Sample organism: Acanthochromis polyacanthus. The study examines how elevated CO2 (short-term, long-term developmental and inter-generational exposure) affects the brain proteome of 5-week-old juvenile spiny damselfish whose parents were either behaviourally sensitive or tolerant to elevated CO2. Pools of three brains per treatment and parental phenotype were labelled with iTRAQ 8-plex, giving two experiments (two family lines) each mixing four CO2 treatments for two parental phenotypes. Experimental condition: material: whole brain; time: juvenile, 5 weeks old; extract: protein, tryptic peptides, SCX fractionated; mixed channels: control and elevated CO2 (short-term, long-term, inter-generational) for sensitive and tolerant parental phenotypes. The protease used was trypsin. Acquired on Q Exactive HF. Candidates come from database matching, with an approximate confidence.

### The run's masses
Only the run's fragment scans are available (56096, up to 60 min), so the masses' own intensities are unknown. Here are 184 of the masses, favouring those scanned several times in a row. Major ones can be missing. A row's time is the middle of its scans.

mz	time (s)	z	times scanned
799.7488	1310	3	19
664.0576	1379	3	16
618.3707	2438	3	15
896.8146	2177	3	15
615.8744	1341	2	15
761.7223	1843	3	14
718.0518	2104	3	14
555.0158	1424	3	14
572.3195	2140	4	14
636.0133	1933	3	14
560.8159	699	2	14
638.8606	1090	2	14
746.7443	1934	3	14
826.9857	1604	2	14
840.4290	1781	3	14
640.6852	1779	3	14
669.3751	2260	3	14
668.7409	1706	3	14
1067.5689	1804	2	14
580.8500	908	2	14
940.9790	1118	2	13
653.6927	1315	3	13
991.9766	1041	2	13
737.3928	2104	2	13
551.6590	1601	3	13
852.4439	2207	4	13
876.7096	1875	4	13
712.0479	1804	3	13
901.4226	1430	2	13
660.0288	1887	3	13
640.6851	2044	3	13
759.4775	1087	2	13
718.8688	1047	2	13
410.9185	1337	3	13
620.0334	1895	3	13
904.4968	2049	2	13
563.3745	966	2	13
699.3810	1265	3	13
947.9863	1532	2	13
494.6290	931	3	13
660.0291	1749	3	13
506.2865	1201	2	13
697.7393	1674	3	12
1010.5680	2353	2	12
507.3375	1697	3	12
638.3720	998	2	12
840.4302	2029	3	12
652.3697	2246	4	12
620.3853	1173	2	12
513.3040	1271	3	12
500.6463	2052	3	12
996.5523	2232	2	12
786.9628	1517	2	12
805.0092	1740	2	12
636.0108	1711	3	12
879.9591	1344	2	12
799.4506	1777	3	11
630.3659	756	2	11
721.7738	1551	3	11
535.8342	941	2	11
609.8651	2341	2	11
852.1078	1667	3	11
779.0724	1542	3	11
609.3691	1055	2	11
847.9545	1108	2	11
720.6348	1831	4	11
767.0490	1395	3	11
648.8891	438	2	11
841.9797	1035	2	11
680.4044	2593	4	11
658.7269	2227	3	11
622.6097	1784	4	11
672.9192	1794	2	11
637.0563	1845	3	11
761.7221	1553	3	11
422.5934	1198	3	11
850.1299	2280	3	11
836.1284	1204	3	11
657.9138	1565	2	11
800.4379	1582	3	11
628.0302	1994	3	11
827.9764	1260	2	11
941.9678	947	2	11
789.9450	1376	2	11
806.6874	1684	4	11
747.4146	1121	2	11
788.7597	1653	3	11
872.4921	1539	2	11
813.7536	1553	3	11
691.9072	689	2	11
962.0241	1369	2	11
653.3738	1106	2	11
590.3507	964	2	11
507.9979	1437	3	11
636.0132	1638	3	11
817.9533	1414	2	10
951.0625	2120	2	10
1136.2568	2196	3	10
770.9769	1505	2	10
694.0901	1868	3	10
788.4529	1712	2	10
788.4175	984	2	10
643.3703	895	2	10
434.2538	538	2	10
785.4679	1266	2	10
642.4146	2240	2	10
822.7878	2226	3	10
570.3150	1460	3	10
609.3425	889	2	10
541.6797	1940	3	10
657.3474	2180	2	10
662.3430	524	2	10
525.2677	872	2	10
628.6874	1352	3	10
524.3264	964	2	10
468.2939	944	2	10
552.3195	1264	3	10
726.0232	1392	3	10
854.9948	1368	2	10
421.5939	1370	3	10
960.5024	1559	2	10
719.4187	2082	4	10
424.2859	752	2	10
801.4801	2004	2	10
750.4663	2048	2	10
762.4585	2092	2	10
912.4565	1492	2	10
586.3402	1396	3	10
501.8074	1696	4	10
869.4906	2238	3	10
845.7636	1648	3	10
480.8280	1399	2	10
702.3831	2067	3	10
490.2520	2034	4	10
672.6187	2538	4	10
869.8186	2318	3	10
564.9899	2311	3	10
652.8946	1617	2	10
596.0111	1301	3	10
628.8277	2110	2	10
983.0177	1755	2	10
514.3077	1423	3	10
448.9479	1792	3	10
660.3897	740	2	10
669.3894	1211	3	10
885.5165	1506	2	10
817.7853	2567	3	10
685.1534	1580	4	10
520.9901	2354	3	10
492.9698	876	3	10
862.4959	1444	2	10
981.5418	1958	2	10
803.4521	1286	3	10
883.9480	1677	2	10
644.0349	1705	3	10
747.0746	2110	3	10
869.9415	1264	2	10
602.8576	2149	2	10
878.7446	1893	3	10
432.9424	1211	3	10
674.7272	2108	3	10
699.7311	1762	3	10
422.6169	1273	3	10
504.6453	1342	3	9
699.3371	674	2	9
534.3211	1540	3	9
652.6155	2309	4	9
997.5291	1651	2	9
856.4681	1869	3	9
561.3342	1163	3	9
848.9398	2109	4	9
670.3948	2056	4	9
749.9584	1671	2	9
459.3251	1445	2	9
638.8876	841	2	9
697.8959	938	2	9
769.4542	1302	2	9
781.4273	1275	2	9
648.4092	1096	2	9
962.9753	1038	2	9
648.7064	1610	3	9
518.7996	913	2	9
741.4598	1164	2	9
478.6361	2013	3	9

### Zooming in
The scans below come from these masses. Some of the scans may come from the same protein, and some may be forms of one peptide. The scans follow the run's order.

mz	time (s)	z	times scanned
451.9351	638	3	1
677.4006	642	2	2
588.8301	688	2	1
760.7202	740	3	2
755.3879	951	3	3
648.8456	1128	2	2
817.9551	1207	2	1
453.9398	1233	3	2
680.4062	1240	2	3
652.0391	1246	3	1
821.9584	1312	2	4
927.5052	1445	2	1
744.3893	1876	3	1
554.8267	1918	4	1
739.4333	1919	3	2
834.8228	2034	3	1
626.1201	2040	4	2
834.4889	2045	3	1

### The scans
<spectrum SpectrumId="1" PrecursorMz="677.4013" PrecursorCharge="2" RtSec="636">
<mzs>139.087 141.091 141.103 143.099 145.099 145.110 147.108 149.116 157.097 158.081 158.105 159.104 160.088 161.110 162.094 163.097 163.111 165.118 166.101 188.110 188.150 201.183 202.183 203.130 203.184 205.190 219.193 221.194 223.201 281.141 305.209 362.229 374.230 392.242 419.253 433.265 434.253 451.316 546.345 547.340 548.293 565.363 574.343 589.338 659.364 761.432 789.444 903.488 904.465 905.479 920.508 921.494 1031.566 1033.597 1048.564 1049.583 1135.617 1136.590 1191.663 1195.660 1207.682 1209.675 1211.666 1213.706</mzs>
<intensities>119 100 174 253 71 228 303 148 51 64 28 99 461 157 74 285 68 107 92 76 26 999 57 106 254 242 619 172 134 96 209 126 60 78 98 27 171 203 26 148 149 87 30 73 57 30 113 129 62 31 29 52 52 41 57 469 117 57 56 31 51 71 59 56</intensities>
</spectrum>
Peak annotations: {"305.209": "tag ion", "362.229": "b1", "419.253": "b2", "451.316": "y1", "548.293": "b3", "565.363": "y2", "789.444": "b5", "903.488": "b6"}
Peptide candidates:
#1 (+304.21)-GGEQINK(+304.21): highly likely, 90%

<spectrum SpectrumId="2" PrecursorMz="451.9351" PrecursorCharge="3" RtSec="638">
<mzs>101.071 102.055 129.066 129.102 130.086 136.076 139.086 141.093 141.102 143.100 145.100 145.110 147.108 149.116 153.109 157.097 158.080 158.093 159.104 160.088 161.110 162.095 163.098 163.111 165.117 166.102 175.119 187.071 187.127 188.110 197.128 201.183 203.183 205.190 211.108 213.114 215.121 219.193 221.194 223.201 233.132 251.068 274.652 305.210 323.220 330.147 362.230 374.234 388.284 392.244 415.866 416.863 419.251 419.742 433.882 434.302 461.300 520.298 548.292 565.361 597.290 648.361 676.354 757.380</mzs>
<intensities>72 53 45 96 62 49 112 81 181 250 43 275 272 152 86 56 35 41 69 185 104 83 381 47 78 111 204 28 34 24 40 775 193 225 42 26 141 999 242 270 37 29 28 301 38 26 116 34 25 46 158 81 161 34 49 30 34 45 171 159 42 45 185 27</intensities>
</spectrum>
Same neutral mass as scan 1, at another charge and at about the same time. Recurring here: scan 1's b1, b2, b3 and y2.
Peak annotations: {"101.071": "imm(Q)", "102.055": "imm(E)", "305.210": "tag ion", "362.230": "b1", "419.251": "b2", "520.298": "a3", "548.292": "b3", "565.361": "y2", "676.354": "b4"}
Peptide candidates:
#1 (+304.21)-GGEQINK(+304.21): highly likely, 90%

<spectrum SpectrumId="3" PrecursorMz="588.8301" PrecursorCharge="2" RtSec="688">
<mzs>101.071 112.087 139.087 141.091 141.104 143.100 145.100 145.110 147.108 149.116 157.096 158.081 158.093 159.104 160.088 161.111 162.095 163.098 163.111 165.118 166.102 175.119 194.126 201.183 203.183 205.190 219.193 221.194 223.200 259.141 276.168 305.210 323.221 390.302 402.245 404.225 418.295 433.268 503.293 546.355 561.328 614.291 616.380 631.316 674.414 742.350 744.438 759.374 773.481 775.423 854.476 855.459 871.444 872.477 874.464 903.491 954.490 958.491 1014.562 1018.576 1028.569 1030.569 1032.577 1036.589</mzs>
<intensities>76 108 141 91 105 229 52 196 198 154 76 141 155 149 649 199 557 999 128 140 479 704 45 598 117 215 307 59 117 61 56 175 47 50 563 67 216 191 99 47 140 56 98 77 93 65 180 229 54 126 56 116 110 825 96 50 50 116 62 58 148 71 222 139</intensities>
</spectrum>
Peak annotations: {"101.071": "imm(Q)", "112.087": "imm(R-NH3)", "158.093": "y1-NH3", "175.119": "y1", "259.141": "y5++", "305.210": "tag ion", "390.302": "a1", "402.245": "y4", "418.295": "b1", "546.355": "b2", "614.291": "y6-NH3", "631.316": "y6", "742.350": "y7-NH3", "759.374": "y7", "775.423": "b4", "903.491": "b6"}
Peptide candidates:
#1 (+304.21)-IQNDAGVR: highly likely, 90%

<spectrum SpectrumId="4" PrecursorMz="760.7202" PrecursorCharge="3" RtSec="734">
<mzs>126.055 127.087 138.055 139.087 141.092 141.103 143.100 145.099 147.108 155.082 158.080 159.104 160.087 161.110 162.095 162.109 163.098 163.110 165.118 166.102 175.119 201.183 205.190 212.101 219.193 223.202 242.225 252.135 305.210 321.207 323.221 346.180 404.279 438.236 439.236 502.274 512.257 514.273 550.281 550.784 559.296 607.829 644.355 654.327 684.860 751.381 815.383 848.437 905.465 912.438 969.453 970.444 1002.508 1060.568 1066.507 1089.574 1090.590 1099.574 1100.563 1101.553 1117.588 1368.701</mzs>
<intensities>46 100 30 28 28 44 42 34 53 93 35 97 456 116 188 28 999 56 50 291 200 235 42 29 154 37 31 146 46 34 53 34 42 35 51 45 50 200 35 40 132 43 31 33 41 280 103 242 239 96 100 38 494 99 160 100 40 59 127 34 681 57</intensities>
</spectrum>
Peak annotations: {"175.119": "y1", "212.101": "int(GGP)", "252.135": "int(GPP)", "305.210": "tag ion", "346.180": "y3", "404.279": "b1", "502.274": "b6++", "514.273": "y5", "550.784": "b8-NH3++", "559.296": "b8++", "607.829": "b9++", "654.327": "y7-CH4SO", "684.860": "b11++", "751.381": "y8-CH4SO", "815.383": "y8", "848.437": "y9-CH4SO", "912.438": "y9", "969.453": "y10", "1002.508": "y11-CH4SO", "1060.568": "b7", "1066.507": "y11", "1099.574": "b8-H2O", "1100.563": "b8-NH3", "1117.588": "b8", "1368.701": "b11"}
Peptide candidates:
#1 (+304.21)-VREEGQGGPPGPPGM(+15.99)PAGNR: almost certain, 98%

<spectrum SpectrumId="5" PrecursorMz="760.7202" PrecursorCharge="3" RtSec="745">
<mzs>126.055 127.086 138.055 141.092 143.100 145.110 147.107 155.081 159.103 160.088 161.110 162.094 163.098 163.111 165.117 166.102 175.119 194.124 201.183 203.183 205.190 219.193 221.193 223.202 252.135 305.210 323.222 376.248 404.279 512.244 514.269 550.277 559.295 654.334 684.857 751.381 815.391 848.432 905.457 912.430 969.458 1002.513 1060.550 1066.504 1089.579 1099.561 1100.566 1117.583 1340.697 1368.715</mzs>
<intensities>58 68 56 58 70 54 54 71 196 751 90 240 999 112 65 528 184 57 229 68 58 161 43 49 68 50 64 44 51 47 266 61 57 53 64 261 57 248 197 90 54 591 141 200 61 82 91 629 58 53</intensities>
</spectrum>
The same precursor as scan 4 and at about the same time. Recurring here: that scan's b8++, b11, b11++, y1, y5, y9, y10 and y11.
Peak annotations: {"175.119": "y1", "252.135": "int(GPP)", "305.210": "tag ion", "404.279": "b1", "514.269": "y5", "559.295": "b8++", "684.857": "b11++", "751.381": "y8-CH4SO", "848.432": "y9-CH4SO", "905.457": "y10-CH4SO", "912.430": "y9", "969.458": "y10", "1066.504": "y11", "1099.561": "y12-CH4SO", "1100.566": "b8-NH3", "1117.583": "b8", "1368.715": "b11"}
Peptide candidates:
#1 (+304.21)-VREEGQGGPPGPPGM(+15.99)PAGNR: highly likely, 90%

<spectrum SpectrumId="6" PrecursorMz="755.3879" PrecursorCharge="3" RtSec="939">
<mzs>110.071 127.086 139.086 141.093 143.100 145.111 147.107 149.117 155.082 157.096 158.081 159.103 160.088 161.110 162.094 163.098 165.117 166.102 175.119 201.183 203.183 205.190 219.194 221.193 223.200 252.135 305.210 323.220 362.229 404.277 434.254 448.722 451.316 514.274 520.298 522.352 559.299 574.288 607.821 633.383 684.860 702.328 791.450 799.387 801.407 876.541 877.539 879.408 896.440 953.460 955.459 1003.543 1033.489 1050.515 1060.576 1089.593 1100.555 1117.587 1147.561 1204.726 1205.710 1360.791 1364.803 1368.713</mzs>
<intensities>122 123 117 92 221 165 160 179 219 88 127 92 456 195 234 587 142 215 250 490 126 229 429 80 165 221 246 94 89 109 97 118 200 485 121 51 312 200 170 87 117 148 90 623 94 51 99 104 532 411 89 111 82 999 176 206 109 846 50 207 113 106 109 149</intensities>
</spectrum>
Relative to scan 4, this peptide measures about 16.00 Da lighter. Shared peaks include that scan's b7, b8, b8++, b9++, b11, b11++, y1 and y5. Shifted by that mass: that scan's y8 to 799.387, y9 to 896.440, y10 to 953.460, y11 to 1050.515.
Peak annotations: {"127.086": "int(GP-CO)", "155.082": "int(GP)", "175.119": "y1", "252.135": "int(GPP)", "305.210": "tag ion", "404.277": "b1", "448.722": "y9++", "514.274": "y5", "559.299": "b8++", "574.288": "y12++", "607.821": "b9++", "684.860": "b11++", "702.328": "y7", "799.387": "y8", "801.407": "b14-H2O++", "879.408": "y9-NH3", "896.440": "y9", "953.460": "y10", "1003.543": "b6", "1033.489": "y11-NH3", "1050.515": "y11", "1060.576": "b7", "1089.593": "a8", "1100.555": "b8-NH3", "1117.587": "b8", "1147.561": "y12", "1368.713": "b11"}
Peptide candidates:
#1 (+304.21)-VREEGQGGPPGPPGMPAGNR: almost certain, 99%

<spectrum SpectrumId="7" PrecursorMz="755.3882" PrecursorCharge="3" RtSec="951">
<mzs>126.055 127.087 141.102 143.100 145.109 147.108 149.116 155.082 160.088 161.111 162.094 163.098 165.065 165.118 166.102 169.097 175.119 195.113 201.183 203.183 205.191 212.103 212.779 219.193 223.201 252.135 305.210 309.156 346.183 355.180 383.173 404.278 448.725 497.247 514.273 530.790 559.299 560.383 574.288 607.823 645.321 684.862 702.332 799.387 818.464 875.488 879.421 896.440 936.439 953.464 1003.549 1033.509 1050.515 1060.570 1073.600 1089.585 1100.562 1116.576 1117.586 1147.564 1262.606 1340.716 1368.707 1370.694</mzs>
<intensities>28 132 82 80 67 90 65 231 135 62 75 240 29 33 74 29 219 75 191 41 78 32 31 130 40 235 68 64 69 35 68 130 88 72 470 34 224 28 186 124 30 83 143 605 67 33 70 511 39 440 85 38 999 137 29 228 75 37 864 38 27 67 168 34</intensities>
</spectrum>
Same precursor as scan 6 and at about the same time. Shared peaks include scan 6's y7, y8, y9, y9++, y10, y11, y12 and y12++.
Peak annotations: {"127.087": "int(GP-CO)", "141.102": "int(PA-CO)", "155.082": "int(GP)", "169.097": "int(PA)", "175.119": "y1", "195.113": "int(PP)", "212.103": "int(GGP)", "252.135": "int(GPP)", "305.210": "tag ion", "309.156": "int(GGPP)", "346.183": "y3", "383.173": "int(PPGM)", "404.278": "b1", "448.725": "y9++", "497.247": "y5-NH3", "514.273": "y5", "530.790": "b7++", "559.299": "b8++", "560.383": "b2", "574.288": "y12++", "607.823": "b9++", "645.321": "y6", "684.862": "b11++", "702.332": "y7", "799.387": "y8", "818.464": "b4", "875.488": "b5", "879.421": "y9-NH3", "896.440": "y9", "936.439": "y10-NH3", "953.464": "y10", "1003.549": "b6", "1050.515": "y11", "1060.570": "b7", "1100.562": "b8-NH3", "1117.586": "b8", "1147.564": "y12", "1340.716": "a11", "1368.707": "b11"}
Peptide candidates:
#1 (+304.21)-VREEGQGGPPGPPGMPAGNR: almost certain, 99%

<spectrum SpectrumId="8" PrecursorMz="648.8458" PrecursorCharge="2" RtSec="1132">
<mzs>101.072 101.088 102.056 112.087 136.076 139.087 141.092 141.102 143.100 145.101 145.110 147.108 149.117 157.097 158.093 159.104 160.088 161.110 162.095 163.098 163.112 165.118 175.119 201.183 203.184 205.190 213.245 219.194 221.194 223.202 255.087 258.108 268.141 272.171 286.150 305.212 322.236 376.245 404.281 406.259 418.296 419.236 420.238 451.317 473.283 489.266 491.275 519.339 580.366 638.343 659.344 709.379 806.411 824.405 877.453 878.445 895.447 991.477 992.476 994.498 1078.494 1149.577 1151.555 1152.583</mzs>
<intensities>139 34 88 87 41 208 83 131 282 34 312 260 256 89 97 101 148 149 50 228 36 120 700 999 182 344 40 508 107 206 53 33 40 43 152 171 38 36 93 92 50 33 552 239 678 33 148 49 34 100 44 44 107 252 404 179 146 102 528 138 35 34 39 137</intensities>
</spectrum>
Peak annotations: {"101.072": "imm(Q)", "112.087": "imm(R-NH3)", "158.093": "y1-NH3", "175.119": "y1", "258.108": "int(ADA)", "286.150": "y2-NH3", "305.212": "tag ion", "420.238": "b1", "473.283": "y4", "491.275": "b2", "638.343": "b3", "659.344": "y6", "709.379": "b4", "806.411": "y7", "824.405": "b5", "877.453": "y8", "895.447": "b6"}
Peptide candidates:
#1 (+304.21)-DAFADAVQR: almost certain, 99%

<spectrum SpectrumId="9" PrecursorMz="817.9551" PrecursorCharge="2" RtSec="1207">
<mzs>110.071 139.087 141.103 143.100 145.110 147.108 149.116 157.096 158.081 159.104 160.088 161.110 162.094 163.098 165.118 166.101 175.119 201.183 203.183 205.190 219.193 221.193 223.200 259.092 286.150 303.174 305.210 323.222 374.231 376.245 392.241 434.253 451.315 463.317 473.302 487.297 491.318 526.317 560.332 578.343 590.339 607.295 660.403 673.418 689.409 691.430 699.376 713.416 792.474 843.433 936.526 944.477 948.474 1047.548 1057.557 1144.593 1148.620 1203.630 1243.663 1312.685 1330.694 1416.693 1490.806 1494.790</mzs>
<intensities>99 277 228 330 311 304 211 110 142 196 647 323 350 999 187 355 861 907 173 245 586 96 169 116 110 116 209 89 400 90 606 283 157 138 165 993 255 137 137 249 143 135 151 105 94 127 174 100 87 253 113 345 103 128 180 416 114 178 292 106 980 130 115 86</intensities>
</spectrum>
Peak annotations: {"175.119": "y1", "286.150": "y2-NH3", "303.174": "y2", "305.210": "tag ion", "392.241": "b1", "463.317": "a2", "473.302": "b2-H2O", "487.297": "y4", "491.318": "b2", "560.332": "b3-H2O", "578.343": "b3", "673.418": "b4-H2O", "691.430": "b4", "699.376": "y6", "792.474": "b5", "843.433": "y8", "936.526": "b7", "944.477": "y9", "1057.557": "y10", "1144.593": "y11", "1243.663": "y12"}
Peptide candidates:
#1 (+304.21)-SVSLTGSPDAIQR: almost certain, 99%

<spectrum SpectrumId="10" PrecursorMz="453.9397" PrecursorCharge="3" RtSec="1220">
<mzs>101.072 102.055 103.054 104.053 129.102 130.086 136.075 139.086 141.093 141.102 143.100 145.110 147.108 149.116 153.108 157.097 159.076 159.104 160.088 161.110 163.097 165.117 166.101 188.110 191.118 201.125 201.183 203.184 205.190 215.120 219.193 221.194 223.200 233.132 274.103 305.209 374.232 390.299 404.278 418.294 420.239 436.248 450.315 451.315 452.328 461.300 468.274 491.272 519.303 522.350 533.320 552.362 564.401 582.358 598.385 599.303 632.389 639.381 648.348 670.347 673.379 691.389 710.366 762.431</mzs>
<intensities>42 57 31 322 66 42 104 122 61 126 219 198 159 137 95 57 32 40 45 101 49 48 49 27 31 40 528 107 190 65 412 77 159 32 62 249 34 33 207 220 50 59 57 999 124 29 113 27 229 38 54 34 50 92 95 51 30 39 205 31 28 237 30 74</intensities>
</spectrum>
Peak annotations: {"274.103": "int(TGD)", "305.209": "tag ion", "390.299": "a1", "418.294": "b1", "451.315": "y1", "598.385": "y2", "673.379": "b4-H2O", "691.389": "b4", "762.431": "b5"}
Peptide candidates:
#1 (+304.21)-LTGDAFK(+304.21): highly likely, 95%

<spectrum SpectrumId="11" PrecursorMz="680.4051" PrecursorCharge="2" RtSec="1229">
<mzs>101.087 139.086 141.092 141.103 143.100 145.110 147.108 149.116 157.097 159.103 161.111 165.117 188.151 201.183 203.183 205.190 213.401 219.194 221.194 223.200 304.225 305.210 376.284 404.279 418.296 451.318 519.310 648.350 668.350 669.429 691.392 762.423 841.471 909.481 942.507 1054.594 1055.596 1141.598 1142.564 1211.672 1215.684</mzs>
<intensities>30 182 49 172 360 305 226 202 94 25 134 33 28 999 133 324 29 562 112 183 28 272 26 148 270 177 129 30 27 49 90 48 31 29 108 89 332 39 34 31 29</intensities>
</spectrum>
The same neutral mass as scan 10, in a different charge state and at about the same time. The peaks in common include that scan's b1, b4, b5 and y1.
Peak annotations: {"305.210": "tag ion", "418.296": "b1", "451.318": "y1", "669.429": "y3", "691.392": "b4", "762.423": "b5", "841.471": "y5", "909.481": "b6", "942.507": "y6"}
Peptide candidates:
#1 (+304.21)-LTGDAFK(+304.21): highly likely, 90%

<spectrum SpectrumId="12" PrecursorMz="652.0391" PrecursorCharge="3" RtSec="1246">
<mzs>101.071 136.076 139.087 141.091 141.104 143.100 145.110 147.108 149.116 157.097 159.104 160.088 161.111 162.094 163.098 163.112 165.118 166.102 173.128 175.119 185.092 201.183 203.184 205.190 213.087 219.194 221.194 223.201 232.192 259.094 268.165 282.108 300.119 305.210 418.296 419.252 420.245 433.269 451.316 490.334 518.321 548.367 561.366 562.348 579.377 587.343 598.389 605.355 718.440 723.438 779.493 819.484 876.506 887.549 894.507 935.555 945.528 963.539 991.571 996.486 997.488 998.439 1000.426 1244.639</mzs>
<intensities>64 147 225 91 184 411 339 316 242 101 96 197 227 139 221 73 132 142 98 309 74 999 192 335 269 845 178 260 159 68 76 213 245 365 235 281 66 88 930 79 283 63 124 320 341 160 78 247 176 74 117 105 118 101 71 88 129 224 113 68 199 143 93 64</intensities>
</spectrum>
Peak annotations: {"101.071": "imm(Q)", "282.108": "int(SPD-H2O)", "300.119": "int(SPD)", "305.210": "tag ion", "419.252": "b1", "451.316": "y1", "490.334": "a2", "518.321": "b2", "561.366": "y2-H2O", "562.348": "y2-NH3", "579.377": "y2", "587.343": "b3-H2O", "605.355": "b3", "718.440": "b4", "779.493": "y4", "819.484": "b5", "876.506": "b6", "894.507": "y5", "945.528": "b7-H2O", "963.539": "b7", "991.571": "y6", "1244.639": "b10-H2O"}
Peptide candidates:
#1 (+304.21)-NVSLTGSPDSIQK(+304.21): almost certain, 99%

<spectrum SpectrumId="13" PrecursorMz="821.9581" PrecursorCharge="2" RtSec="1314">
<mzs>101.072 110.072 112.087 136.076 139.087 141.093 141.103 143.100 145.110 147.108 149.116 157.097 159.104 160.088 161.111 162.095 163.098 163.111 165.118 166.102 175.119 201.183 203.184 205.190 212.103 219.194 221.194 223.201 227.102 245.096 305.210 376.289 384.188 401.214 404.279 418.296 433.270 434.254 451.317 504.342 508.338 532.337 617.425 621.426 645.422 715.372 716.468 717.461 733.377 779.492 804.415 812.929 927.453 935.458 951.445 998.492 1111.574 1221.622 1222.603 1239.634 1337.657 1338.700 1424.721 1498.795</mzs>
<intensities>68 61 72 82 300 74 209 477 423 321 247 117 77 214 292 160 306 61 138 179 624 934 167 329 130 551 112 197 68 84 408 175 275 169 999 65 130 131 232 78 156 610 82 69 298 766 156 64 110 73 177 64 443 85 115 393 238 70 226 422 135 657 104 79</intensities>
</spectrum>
Peak annotations: {"101.072": "imm(Q)", "112.087": "imm(R-NH3)", "175.119": "y1", "305.210": "tag ion", "376.289": "a1", "384.188": "y3-NH3", "401.214": "y3", "404.279": "b1", "504.342": "a2", "532.337": "b2", "617.425": "a3", "645.422": "b3", "715.372": "y7", "716.468": "b4", "927.453": "y9", "998.492": "y10", "1111.574": "y11", "1221.622": "y12-H2O", "1222.603": "y12-NH3", "1239.634": "y12"}
Peptide candidates:
#1 (+304.21)-VQIAPDSGGLPER: almost certain, 99%

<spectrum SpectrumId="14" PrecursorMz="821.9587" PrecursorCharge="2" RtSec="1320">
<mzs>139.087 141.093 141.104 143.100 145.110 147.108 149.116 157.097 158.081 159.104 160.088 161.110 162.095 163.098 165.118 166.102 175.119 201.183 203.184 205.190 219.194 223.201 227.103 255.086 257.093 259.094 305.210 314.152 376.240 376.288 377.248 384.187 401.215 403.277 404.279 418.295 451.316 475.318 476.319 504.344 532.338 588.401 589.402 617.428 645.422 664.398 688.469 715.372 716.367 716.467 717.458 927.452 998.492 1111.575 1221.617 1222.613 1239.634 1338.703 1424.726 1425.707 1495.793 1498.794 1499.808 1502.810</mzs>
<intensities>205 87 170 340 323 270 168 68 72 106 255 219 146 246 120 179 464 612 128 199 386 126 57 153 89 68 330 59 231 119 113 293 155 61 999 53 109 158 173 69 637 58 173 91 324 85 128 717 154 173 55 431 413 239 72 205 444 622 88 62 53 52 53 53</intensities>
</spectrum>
The same precursor as scan 13 and at about the same time. Recurring here: scan 13's b4, y1, y3, y7, y9, y10, y11 and y12.
Peak annotations: {"175.119": "y1", "227.103": "int(PE)", "376.288": "a1", "384.187": "y3-NH3", "401.215": "y3", "404.279": "b1", "504.344": "a2", "532.338": "b2", "617.428": "a3", "645.422": "b3", "688.469": "a4", "715.372": "y7", "716.467": "b4", "927.452": "y9", "998.492": "y10", "1111.575": "y11", "1221.617": "y12-H2O", "1222.613": "y12-NH3", "1239.634": "y12"}
Peptide candidates:
#1 (+304.21)-VQIAPDSGGLPER: almost certain, 99%

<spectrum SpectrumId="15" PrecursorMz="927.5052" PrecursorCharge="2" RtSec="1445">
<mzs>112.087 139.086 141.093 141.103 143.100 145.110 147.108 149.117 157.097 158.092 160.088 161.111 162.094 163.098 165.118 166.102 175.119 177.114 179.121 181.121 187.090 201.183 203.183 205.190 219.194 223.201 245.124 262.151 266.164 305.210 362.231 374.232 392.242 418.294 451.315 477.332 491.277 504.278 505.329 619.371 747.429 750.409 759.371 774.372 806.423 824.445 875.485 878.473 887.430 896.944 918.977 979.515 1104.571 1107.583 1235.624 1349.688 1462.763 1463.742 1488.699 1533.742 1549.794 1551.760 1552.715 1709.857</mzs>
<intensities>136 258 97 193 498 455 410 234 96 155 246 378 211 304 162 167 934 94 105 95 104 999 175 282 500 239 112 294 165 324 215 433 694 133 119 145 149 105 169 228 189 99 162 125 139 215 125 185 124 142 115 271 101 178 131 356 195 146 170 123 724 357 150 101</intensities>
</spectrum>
Peak annotations: {"112.087": "imm(R-NH3)", "158.092": "y1-NH3", "175.119": "y1", "245.124": "y2-NH3", "262.151": "y2", "305.210": "tag ion", "392.242": "b1", "477.332": "a2", "504.278": "y4", "505.329": "b2", "619.371": "b3", "747.429": "b4", "750.409": "y6", "875.485": "b5", "878.473": "y8", "979.515": "y9", "1107.583": "y10", "1235.624": "y11", "1349.688": "y12", "1462.763": "y13"}
Peptide candidates:
#1 (+304.21)-SINQQTGAFVEISR: almost certain, 99%

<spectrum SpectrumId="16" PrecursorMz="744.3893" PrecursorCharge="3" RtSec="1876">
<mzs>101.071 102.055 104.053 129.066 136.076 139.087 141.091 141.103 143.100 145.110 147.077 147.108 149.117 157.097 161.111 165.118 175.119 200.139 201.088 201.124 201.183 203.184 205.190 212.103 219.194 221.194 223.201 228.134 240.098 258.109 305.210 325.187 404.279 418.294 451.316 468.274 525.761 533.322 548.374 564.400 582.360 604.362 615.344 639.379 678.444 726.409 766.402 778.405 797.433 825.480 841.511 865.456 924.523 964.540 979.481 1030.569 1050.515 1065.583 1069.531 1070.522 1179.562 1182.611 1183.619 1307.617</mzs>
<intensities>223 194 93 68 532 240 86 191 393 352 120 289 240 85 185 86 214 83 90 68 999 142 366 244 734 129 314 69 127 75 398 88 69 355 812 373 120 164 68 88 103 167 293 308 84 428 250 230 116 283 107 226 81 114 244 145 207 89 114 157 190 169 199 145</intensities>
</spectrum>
Peak annotations: {"101.071": "imm(Q)", "102.055": "imm(E)", "104.053": "imm(M)", "136.076": "imm(Y)", "305.210": "tag ion", "451.316": "y1", "468.274": "b1", "582.360": "y2", "615.344": "b2", "639.379": "y3", "726.409": "y4", "778.405": "b3", "825.480": "y5", "979.481": "b5", "1050.515": "b6", "1179.562": "b7", "1307.617": "b8"}
Peptide candidates:
#1 (+304.21)-YFYSNAEQVVSGMK(+304.21): almost certain, 99%

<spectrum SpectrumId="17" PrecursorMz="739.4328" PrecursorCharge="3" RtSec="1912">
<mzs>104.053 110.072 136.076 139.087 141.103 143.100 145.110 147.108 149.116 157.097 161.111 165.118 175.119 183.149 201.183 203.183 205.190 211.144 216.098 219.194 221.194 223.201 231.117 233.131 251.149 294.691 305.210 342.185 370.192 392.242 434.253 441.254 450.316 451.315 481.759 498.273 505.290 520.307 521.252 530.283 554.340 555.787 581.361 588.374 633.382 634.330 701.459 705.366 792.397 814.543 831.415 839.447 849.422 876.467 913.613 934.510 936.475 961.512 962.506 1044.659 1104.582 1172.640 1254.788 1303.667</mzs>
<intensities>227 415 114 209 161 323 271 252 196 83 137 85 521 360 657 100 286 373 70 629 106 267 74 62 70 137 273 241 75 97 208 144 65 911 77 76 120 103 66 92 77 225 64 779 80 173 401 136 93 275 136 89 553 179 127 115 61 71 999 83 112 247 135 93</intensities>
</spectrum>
Peak annotations: {"104.053": "imm(M)", "110.072": "imm(H)", "183.149": "int(LP-CO)", "211.144": "int(LP)", "216.098": "int(ASG)", "231.117": "int(MV)", "251.149": "int(IH)", "294.691": "y2++", "305.210": "tag ion", "342.185": "int(PLM)", "434.253": "b1", "441.254": "int(PLMV)", "451.315": "y1", "505.290": "b2", "588.374": "y2", "634.330": "b3", "701.459": "y3", "705.366": "b4", "792.397": "b5", "814.543": "y4", "831.415": "b6-H2O", "849.422": "b6", "913.613": "y5", "934.510": "a7", "962.506": "b7", "1044.659": "y6", "1172.640": "b9", "1254.788": "y8", "1303.667": "b10"}
Peptide candidates:
#1 (+304.21)-EAEASGLPLMVIIHK(+304.21): almost certain, 99%

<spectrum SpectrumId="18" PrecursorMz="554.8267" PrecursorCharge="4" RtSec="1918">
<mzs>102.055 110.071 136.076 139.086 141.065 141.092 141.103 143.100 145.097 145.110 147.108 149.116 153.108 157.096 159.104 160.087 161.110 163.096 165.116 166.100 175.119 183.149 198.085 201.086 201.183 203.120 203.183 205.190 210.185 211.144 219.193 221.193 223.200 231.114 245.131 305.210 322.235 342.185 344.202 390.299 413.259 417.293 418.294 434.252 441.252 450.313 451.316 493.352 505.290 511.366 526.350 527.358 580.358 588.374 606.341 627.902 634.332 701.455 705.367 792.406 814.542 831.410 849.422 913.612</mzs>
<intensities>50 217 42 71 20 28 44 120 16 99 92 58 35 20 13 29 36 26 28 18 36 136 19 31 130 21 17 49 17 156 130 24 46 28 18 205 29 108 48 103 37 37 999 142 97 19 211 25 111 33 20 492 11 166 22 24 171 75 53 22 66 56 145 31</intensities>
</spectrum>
The same neutral mass as scan 17, at another charge and at about the same time. Recurring here: that scan's b4, b5, b6, y1, y2, y3, y4 and y5.
Peak annotations: {"102.055": "imm(E)", "110.071": "imm(H)", "305.210": "y5+++", "342.185": "int(PLM)", "344.202": "int(LMV)", "434.252": "b1", "441.252": "int(PLMV)", "451.316": "y1", "505.290": "b2", "588.374": "y2", "606.341": "a3", "627.902": "y8++", "634.332": "b3", "701.455": "y3", "705.367": "b4", "792.406": "b5", "814.542": "y4", "831.410": "b6-H2O", "849.422": "b6", "913.612": "y5"}
Peptide candidates:
#1 (+304.21)-EAEASGLPLMVIIHK(+304.21): almost certain, 99%

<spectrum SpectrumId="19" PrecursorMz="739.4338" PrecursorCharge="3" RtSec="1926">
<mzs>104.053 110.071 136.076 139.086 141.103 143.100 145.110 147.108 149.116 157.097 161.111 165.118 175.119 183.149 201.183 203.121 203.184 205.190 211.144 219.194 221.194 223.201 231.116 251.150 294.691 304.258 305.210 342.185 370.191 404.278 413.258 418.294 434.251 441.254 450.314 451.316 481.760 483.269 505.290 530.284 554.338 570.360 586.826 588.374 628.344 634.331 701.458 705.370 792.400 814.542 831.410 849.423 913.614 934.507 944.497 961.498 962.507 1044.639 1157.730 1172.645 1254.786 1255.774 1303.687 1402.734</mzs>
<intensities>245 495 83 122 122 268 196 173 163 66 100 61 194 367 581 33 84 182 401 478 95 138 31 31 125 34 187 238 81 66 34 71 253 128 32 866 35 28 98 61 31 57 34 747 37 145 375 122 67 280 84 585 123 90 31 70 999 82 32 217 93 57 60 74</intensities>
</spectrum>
Same neutral mass as scan 18, in a different charge state and at about the same time. Shared peaks include that scan's b4, b5, b6, y1, y2, y3, y4 and y5.
Peak annotations: {"104.053": "imm(M)", "110.071": "imm(H)", "183.149": "int(LP-CO)", "203.121": "int(MV-CO)", "211.144": "int(LP)", "231.116": "int(MV)", "251.150": "int(IH)", "294.691": "y2++", "305.210": "tag ion", "342.185": "int(PLM)", "434.251": "b1", "441.254": "int(PLMV)", "451.316": "y1", "505.290": "b2", "554.338": "int(PLMVI)", "570.360": "y2-H2O", "588.374": "y2", "634.331": "b3", "701.458": "y3", "705.370": "b4", "792.400": "b5", "814.542": "y4", "831.410": "b6-H2O", "849.423": "b6", "913.614": "y5", "934.507": "a7", "944.497": "b7-H2O", "962.507": "b7", "1044.639": "y6", "1157.730": "y7", "1172.645": "b9", "1254.786": "y8", "1303.687": "b10"}
Peptide candidates:
#1 (+304.21)-EAEASGLPLMVIIHK(+304.21): almost certain, 99%

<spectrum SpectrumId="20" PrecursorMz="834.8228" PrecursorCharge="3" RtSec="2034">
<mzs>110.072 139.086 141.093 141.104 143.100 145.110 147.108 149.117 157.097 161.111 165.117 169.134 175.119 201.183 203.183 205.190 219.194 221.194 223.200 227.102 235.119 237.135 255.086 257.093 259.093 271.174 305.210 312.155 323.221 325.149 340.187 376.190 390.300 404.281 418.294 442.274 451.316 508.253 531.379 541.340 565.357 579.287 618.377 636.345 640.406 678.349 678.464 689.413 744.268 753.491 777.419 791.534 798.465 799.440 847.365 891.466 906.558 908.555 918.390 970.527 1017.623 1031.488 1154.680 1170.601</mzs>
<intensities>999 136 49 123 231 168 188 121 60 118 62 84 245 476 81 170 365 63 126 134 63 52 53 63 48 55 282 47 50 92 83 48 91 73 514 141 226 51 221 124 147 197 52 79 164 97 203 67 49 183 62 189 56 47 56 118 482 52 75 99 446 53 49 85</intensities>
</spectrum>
Peak annotations: {"110.072": "imm(H)", "305.210": "tag ion", "340.187": "int(PEI)", "390.300": "a1", "418.294": "b1", "451.316": "y1", "531.379": "b2", "565.357": "y2", "579.287": "int(PSGTVH)", "618.377": "y8-H2O++", "791.534": "b4", "906.558": "b5", "1017.623": "y6", "1154.680": "y7"}
Peptide candidates:
#1 (+304.21)-ILFLDPSGTVHPEIINK(+304.21) picked at isotope +1: almost certain, 99%

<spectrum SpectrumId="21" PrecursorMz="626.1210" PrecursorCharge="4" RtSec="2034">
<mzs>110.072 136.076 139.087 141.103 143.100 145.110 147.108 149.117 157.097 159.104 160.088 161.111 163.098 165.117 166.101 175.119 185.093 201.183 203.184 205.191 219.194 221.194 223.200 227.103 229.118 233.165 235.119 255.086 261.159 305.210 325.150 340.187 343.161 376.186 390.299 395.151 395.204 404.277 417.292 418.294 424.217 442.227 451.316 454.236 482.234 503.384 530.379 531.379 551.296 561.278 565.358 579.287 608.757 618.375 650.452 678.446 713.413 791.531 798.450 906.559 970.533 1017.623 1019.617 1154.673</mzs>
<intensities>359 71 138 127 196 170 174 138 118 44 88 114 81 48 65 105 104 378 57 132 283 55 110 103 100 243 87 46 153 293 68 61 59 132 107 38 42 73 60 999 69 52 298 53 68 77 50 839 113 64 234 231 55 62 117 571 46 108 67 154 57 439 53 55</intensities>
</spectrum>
Peak annotations: {"110.072": "imm(H)", "157.097": "int(PS-CO)", "185.093": "int(PS)", "227.103": "int(PE)", "229.118": "int(LD)", "233.165": "int(LF-CO)", "235.119": "int(HP)", "261.159": "int(LF)", "305.210": "tag ion", "340.187": "int(PEI)", "343.161": "int(PSGT)", "376.186": "int(FLD)", "390.299": "a1", "395.204": "int(GTVH)", "418.294": "b1", "442.227": "int(PSGTV)", "451.316": "y1", "503.384": "a2", "531.379": "b2", "565.358": "y2", "579.287": "int(PSGTVH)", "618.375": "y8-H2O++", "650.452": "a3", "678.446": "b3", "791.531": "b4", "798.450": "y12++", "906.559": "b5", "1017.623": "y6", "1154.673": "y7"}
Peptide candidates:
#1 (+304.21)-ILFLDPSGTVHPEIINK(+304.21): almost certain, 99%

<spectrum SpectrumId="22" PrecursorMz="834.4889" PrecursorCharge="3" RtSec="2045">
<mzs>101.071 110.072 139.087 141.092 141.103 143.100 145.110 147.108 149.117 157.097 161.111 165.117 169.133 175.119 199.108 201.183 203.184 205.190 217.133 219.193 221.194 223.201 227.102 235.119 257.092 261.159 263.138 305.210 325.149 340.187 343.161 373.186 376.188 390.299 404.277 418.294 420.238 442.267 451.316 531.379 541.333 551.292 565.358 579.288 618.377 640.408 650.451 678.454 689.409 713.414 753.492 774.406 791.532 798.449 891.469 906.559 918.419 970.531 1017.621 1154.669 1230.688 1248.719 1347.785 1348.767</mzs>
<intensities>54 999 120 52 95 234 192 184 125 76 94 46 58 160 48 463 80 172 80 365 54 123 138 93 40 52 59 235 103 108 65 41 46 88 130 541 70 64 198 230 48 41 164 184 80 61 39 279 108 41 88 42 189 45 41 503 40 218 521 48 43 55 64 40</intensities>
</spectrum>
The same neutral mass as scan 21, at another charge and at about the same time. Shared peaks include scan 21's b3, b4, b5, y1, y2, y6, y7 and y12++.
Peak annotations: {"110.072": "imm(H)", "199.108": "int(PE-CO)", "227.102": "int(PE)", "235.119": "int(HP)", "261.159": "int(LF)", "305.210": "tag ion", "340.187": "int(PEI)", "343.161": "int(PSGT)", "376.188": "int(FLD)", "390.299": "a1", "418.294": "b1", "451.316": "y1", "531.379": "b2", "565.358": "y2", "579.288": "int(PSGTVH)", "618.377": "y8-H2O++", "650.451": "a3", "678.454": "b3", "791.532": "b4", "798.449": "y12++", "906.559": "b5", "1017.621": "y6", "1154.669": "y7", "1230.688": "b9-H2O", "1248.719": "b9", "1347.785": "b10"}
Peptide candidates:
#1 (+304.21)-ILFLDPSGTVHPEIINK(+304.21): almost certain, 99%

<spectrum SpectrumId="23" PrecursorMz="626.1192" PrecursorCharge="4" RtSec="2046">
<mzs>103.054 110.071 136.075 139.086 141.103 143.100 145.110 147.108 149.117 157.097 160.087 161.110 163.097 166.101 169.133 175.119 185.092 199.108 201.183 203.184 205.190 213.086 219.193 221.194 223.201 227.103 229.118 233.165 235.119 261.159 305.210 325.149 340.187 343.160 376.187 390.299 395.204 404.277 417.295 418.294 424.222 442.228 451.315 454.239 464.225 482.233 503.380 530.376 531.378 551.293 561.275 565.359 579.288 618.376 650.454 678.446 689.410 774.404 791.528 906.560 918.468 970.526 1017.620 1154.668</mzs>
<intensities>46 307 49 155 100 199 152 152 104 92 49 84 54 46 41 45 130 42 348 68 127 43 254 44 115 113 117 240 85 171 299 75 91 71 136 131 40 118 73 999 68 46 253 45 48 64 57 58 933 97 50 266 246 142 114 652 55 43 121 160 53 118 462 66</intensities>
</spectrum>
The same neutral mass as scan 22, in a different charge state and at about the same time. The peaks in common include scan 22's b2, b3, b4, b5, y1, y2, y6 and y7.
Peak annotations: {"110.071": "imm(H)", "157.097": "int(PS-CO)", "185.092": "int(PS)", "199.108": "int(PE-CO)", "213.086": "int(DP)", "227.103": "int(PE)", "229.118": "int(LD)", "233.165": "int(LF-CO)", "235.119": "int(HP)", "261.159": "int(LF)", "305.210": "tag ion", "340.187": "int(PEI)", "343.160": "int(PSGT)", "376.187": "int(FLD)", "390.299": "a1", "395.204": "int(GTVH)", "418.294": "b1", "442.228": "int(PSGTV)", "451.315": "y1", "503.380": "a2", "531.378": "b2", "565.359": "y2", "579.288": "int(PSGTVH)", "618.376": "y8-H2O++", "650.454": "a3", "678.446": "b3", "791.528": "b4", "906.560": "b5", "1017.620": "y6", "1154.668": "y7"}
Peptide candidates:
#1 (+304.21)-ILFLDPSGTVHPEIINK(+304.21): almost certain, 99%

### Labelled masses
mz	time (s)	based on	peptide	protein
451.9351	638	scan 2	(+304.21)-GGEQINK(+304.21)	KH-type splicing regulatory protein (A0A3Q1GCV2)
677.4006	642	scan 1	(+304.21)-GGEQINK(+304.21)	KH-type splicing regulatory protein (A0A3Q1GCV2)
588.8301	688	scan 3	(+304.21)-IQNDAGVR	KH-type splicing regulatory protein (A0A3Q1GCV2)
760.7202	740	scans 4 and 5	(+304.21)-VREEGQGGPPGPPGM(+15.99)PAGNR	KH-type splicing regulatory protein (A0A3Q1GCV2)
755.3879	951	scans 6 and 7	(+304.21)-VREEGQGGPPGPPGMPAGNR	KH-type splicing regulatory protein (A0A3Q1GCV2)
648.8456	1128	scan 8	(+304.21)-DAFADAVQR	KH-type splicing regulatory protein (A0A3Q1GCV2)
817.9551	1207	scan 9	(+304.21)-SVSLTGSPDAIQR	a variant or close relative of KH-type splicing regulatory protein (A0A3Q1GCV2)
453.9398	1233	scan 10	(+304.21)-LTGDAFK(+304.21)	Thioredoxin domain-containing protein 12 (A0A3Q1FWS5)
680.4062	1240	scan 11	(+304.21)-LTGDAFK(+304.21)	Thioredoxin domain-containing protein 12 (A0A3Q1FWS5)
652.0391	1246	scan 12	(+304.21)-NVSLTGSPDSIQK(+304.21)	KH-type splicing regulatory protein (A0A3Q1GCV2)
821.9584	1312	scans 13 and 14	(+304.21)-VQIAPDSGGLPER	KH-type splicing regulatory protein (A0A3Q1GCV2)
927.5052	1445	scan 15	(+304.21)-SINQQTGAFVEISR	KH-type splicing regulatory protein (A0A3Q1GCV2)
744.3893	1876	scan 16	(+304.21)-YFYSNAEQVVSGMK(+304.21)	Thioredoxin domain-containing protein 12 (A0A3Q1FWS5)
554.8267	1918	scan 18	(+304.21)-EAEASGLPLMVIIHK(+304.21)	Thioredoxin domain-containing protein 12 (A0A3Q1FWS5)
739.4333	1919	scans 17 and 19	(+304.21)-EAEASGLPLMVIIHK(+304.21)	Thioredoxin domain-containing protein 12 (A0A3Q1FWS5)
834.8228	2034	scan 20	(+304.21)-ILFLDPSGTVHPEIINK(+304.21) picked at isotope +1	Thioredoxin domain-containing protein 12 (A0A3Q1FWS5)
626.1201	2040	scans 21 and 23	(+304.21)-ILFLDPSGTVHPEIINK(+304.21)	Thioredoxin domain-containing protein 12 (A0A3Q1FWS5)
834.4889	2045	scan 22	(+304.21)-ILFLDPSGTVHPEIINK(+304.21)	Thioredoxin domain-containing protein 12 (A0A3Q1FWS5)

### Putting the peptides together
- Scans 1, 2, 3, 4, 5, 6, 7, 8, 9, 12, 13, 14 and 15: 8 peptides of KH-type splicing regulatory protein (A0A3Q1GCV2) or of its close relatives.
- Scans 10, 11, 16, 17, 18, 19, 20, 21, 22 and 23: 4 peptides of Thioredoxin domain-containing protein 12 (A0A3Q1FWS5). These scans cover residues 50-64, 116-132, 140-153 and 159-165 of its 173 residues.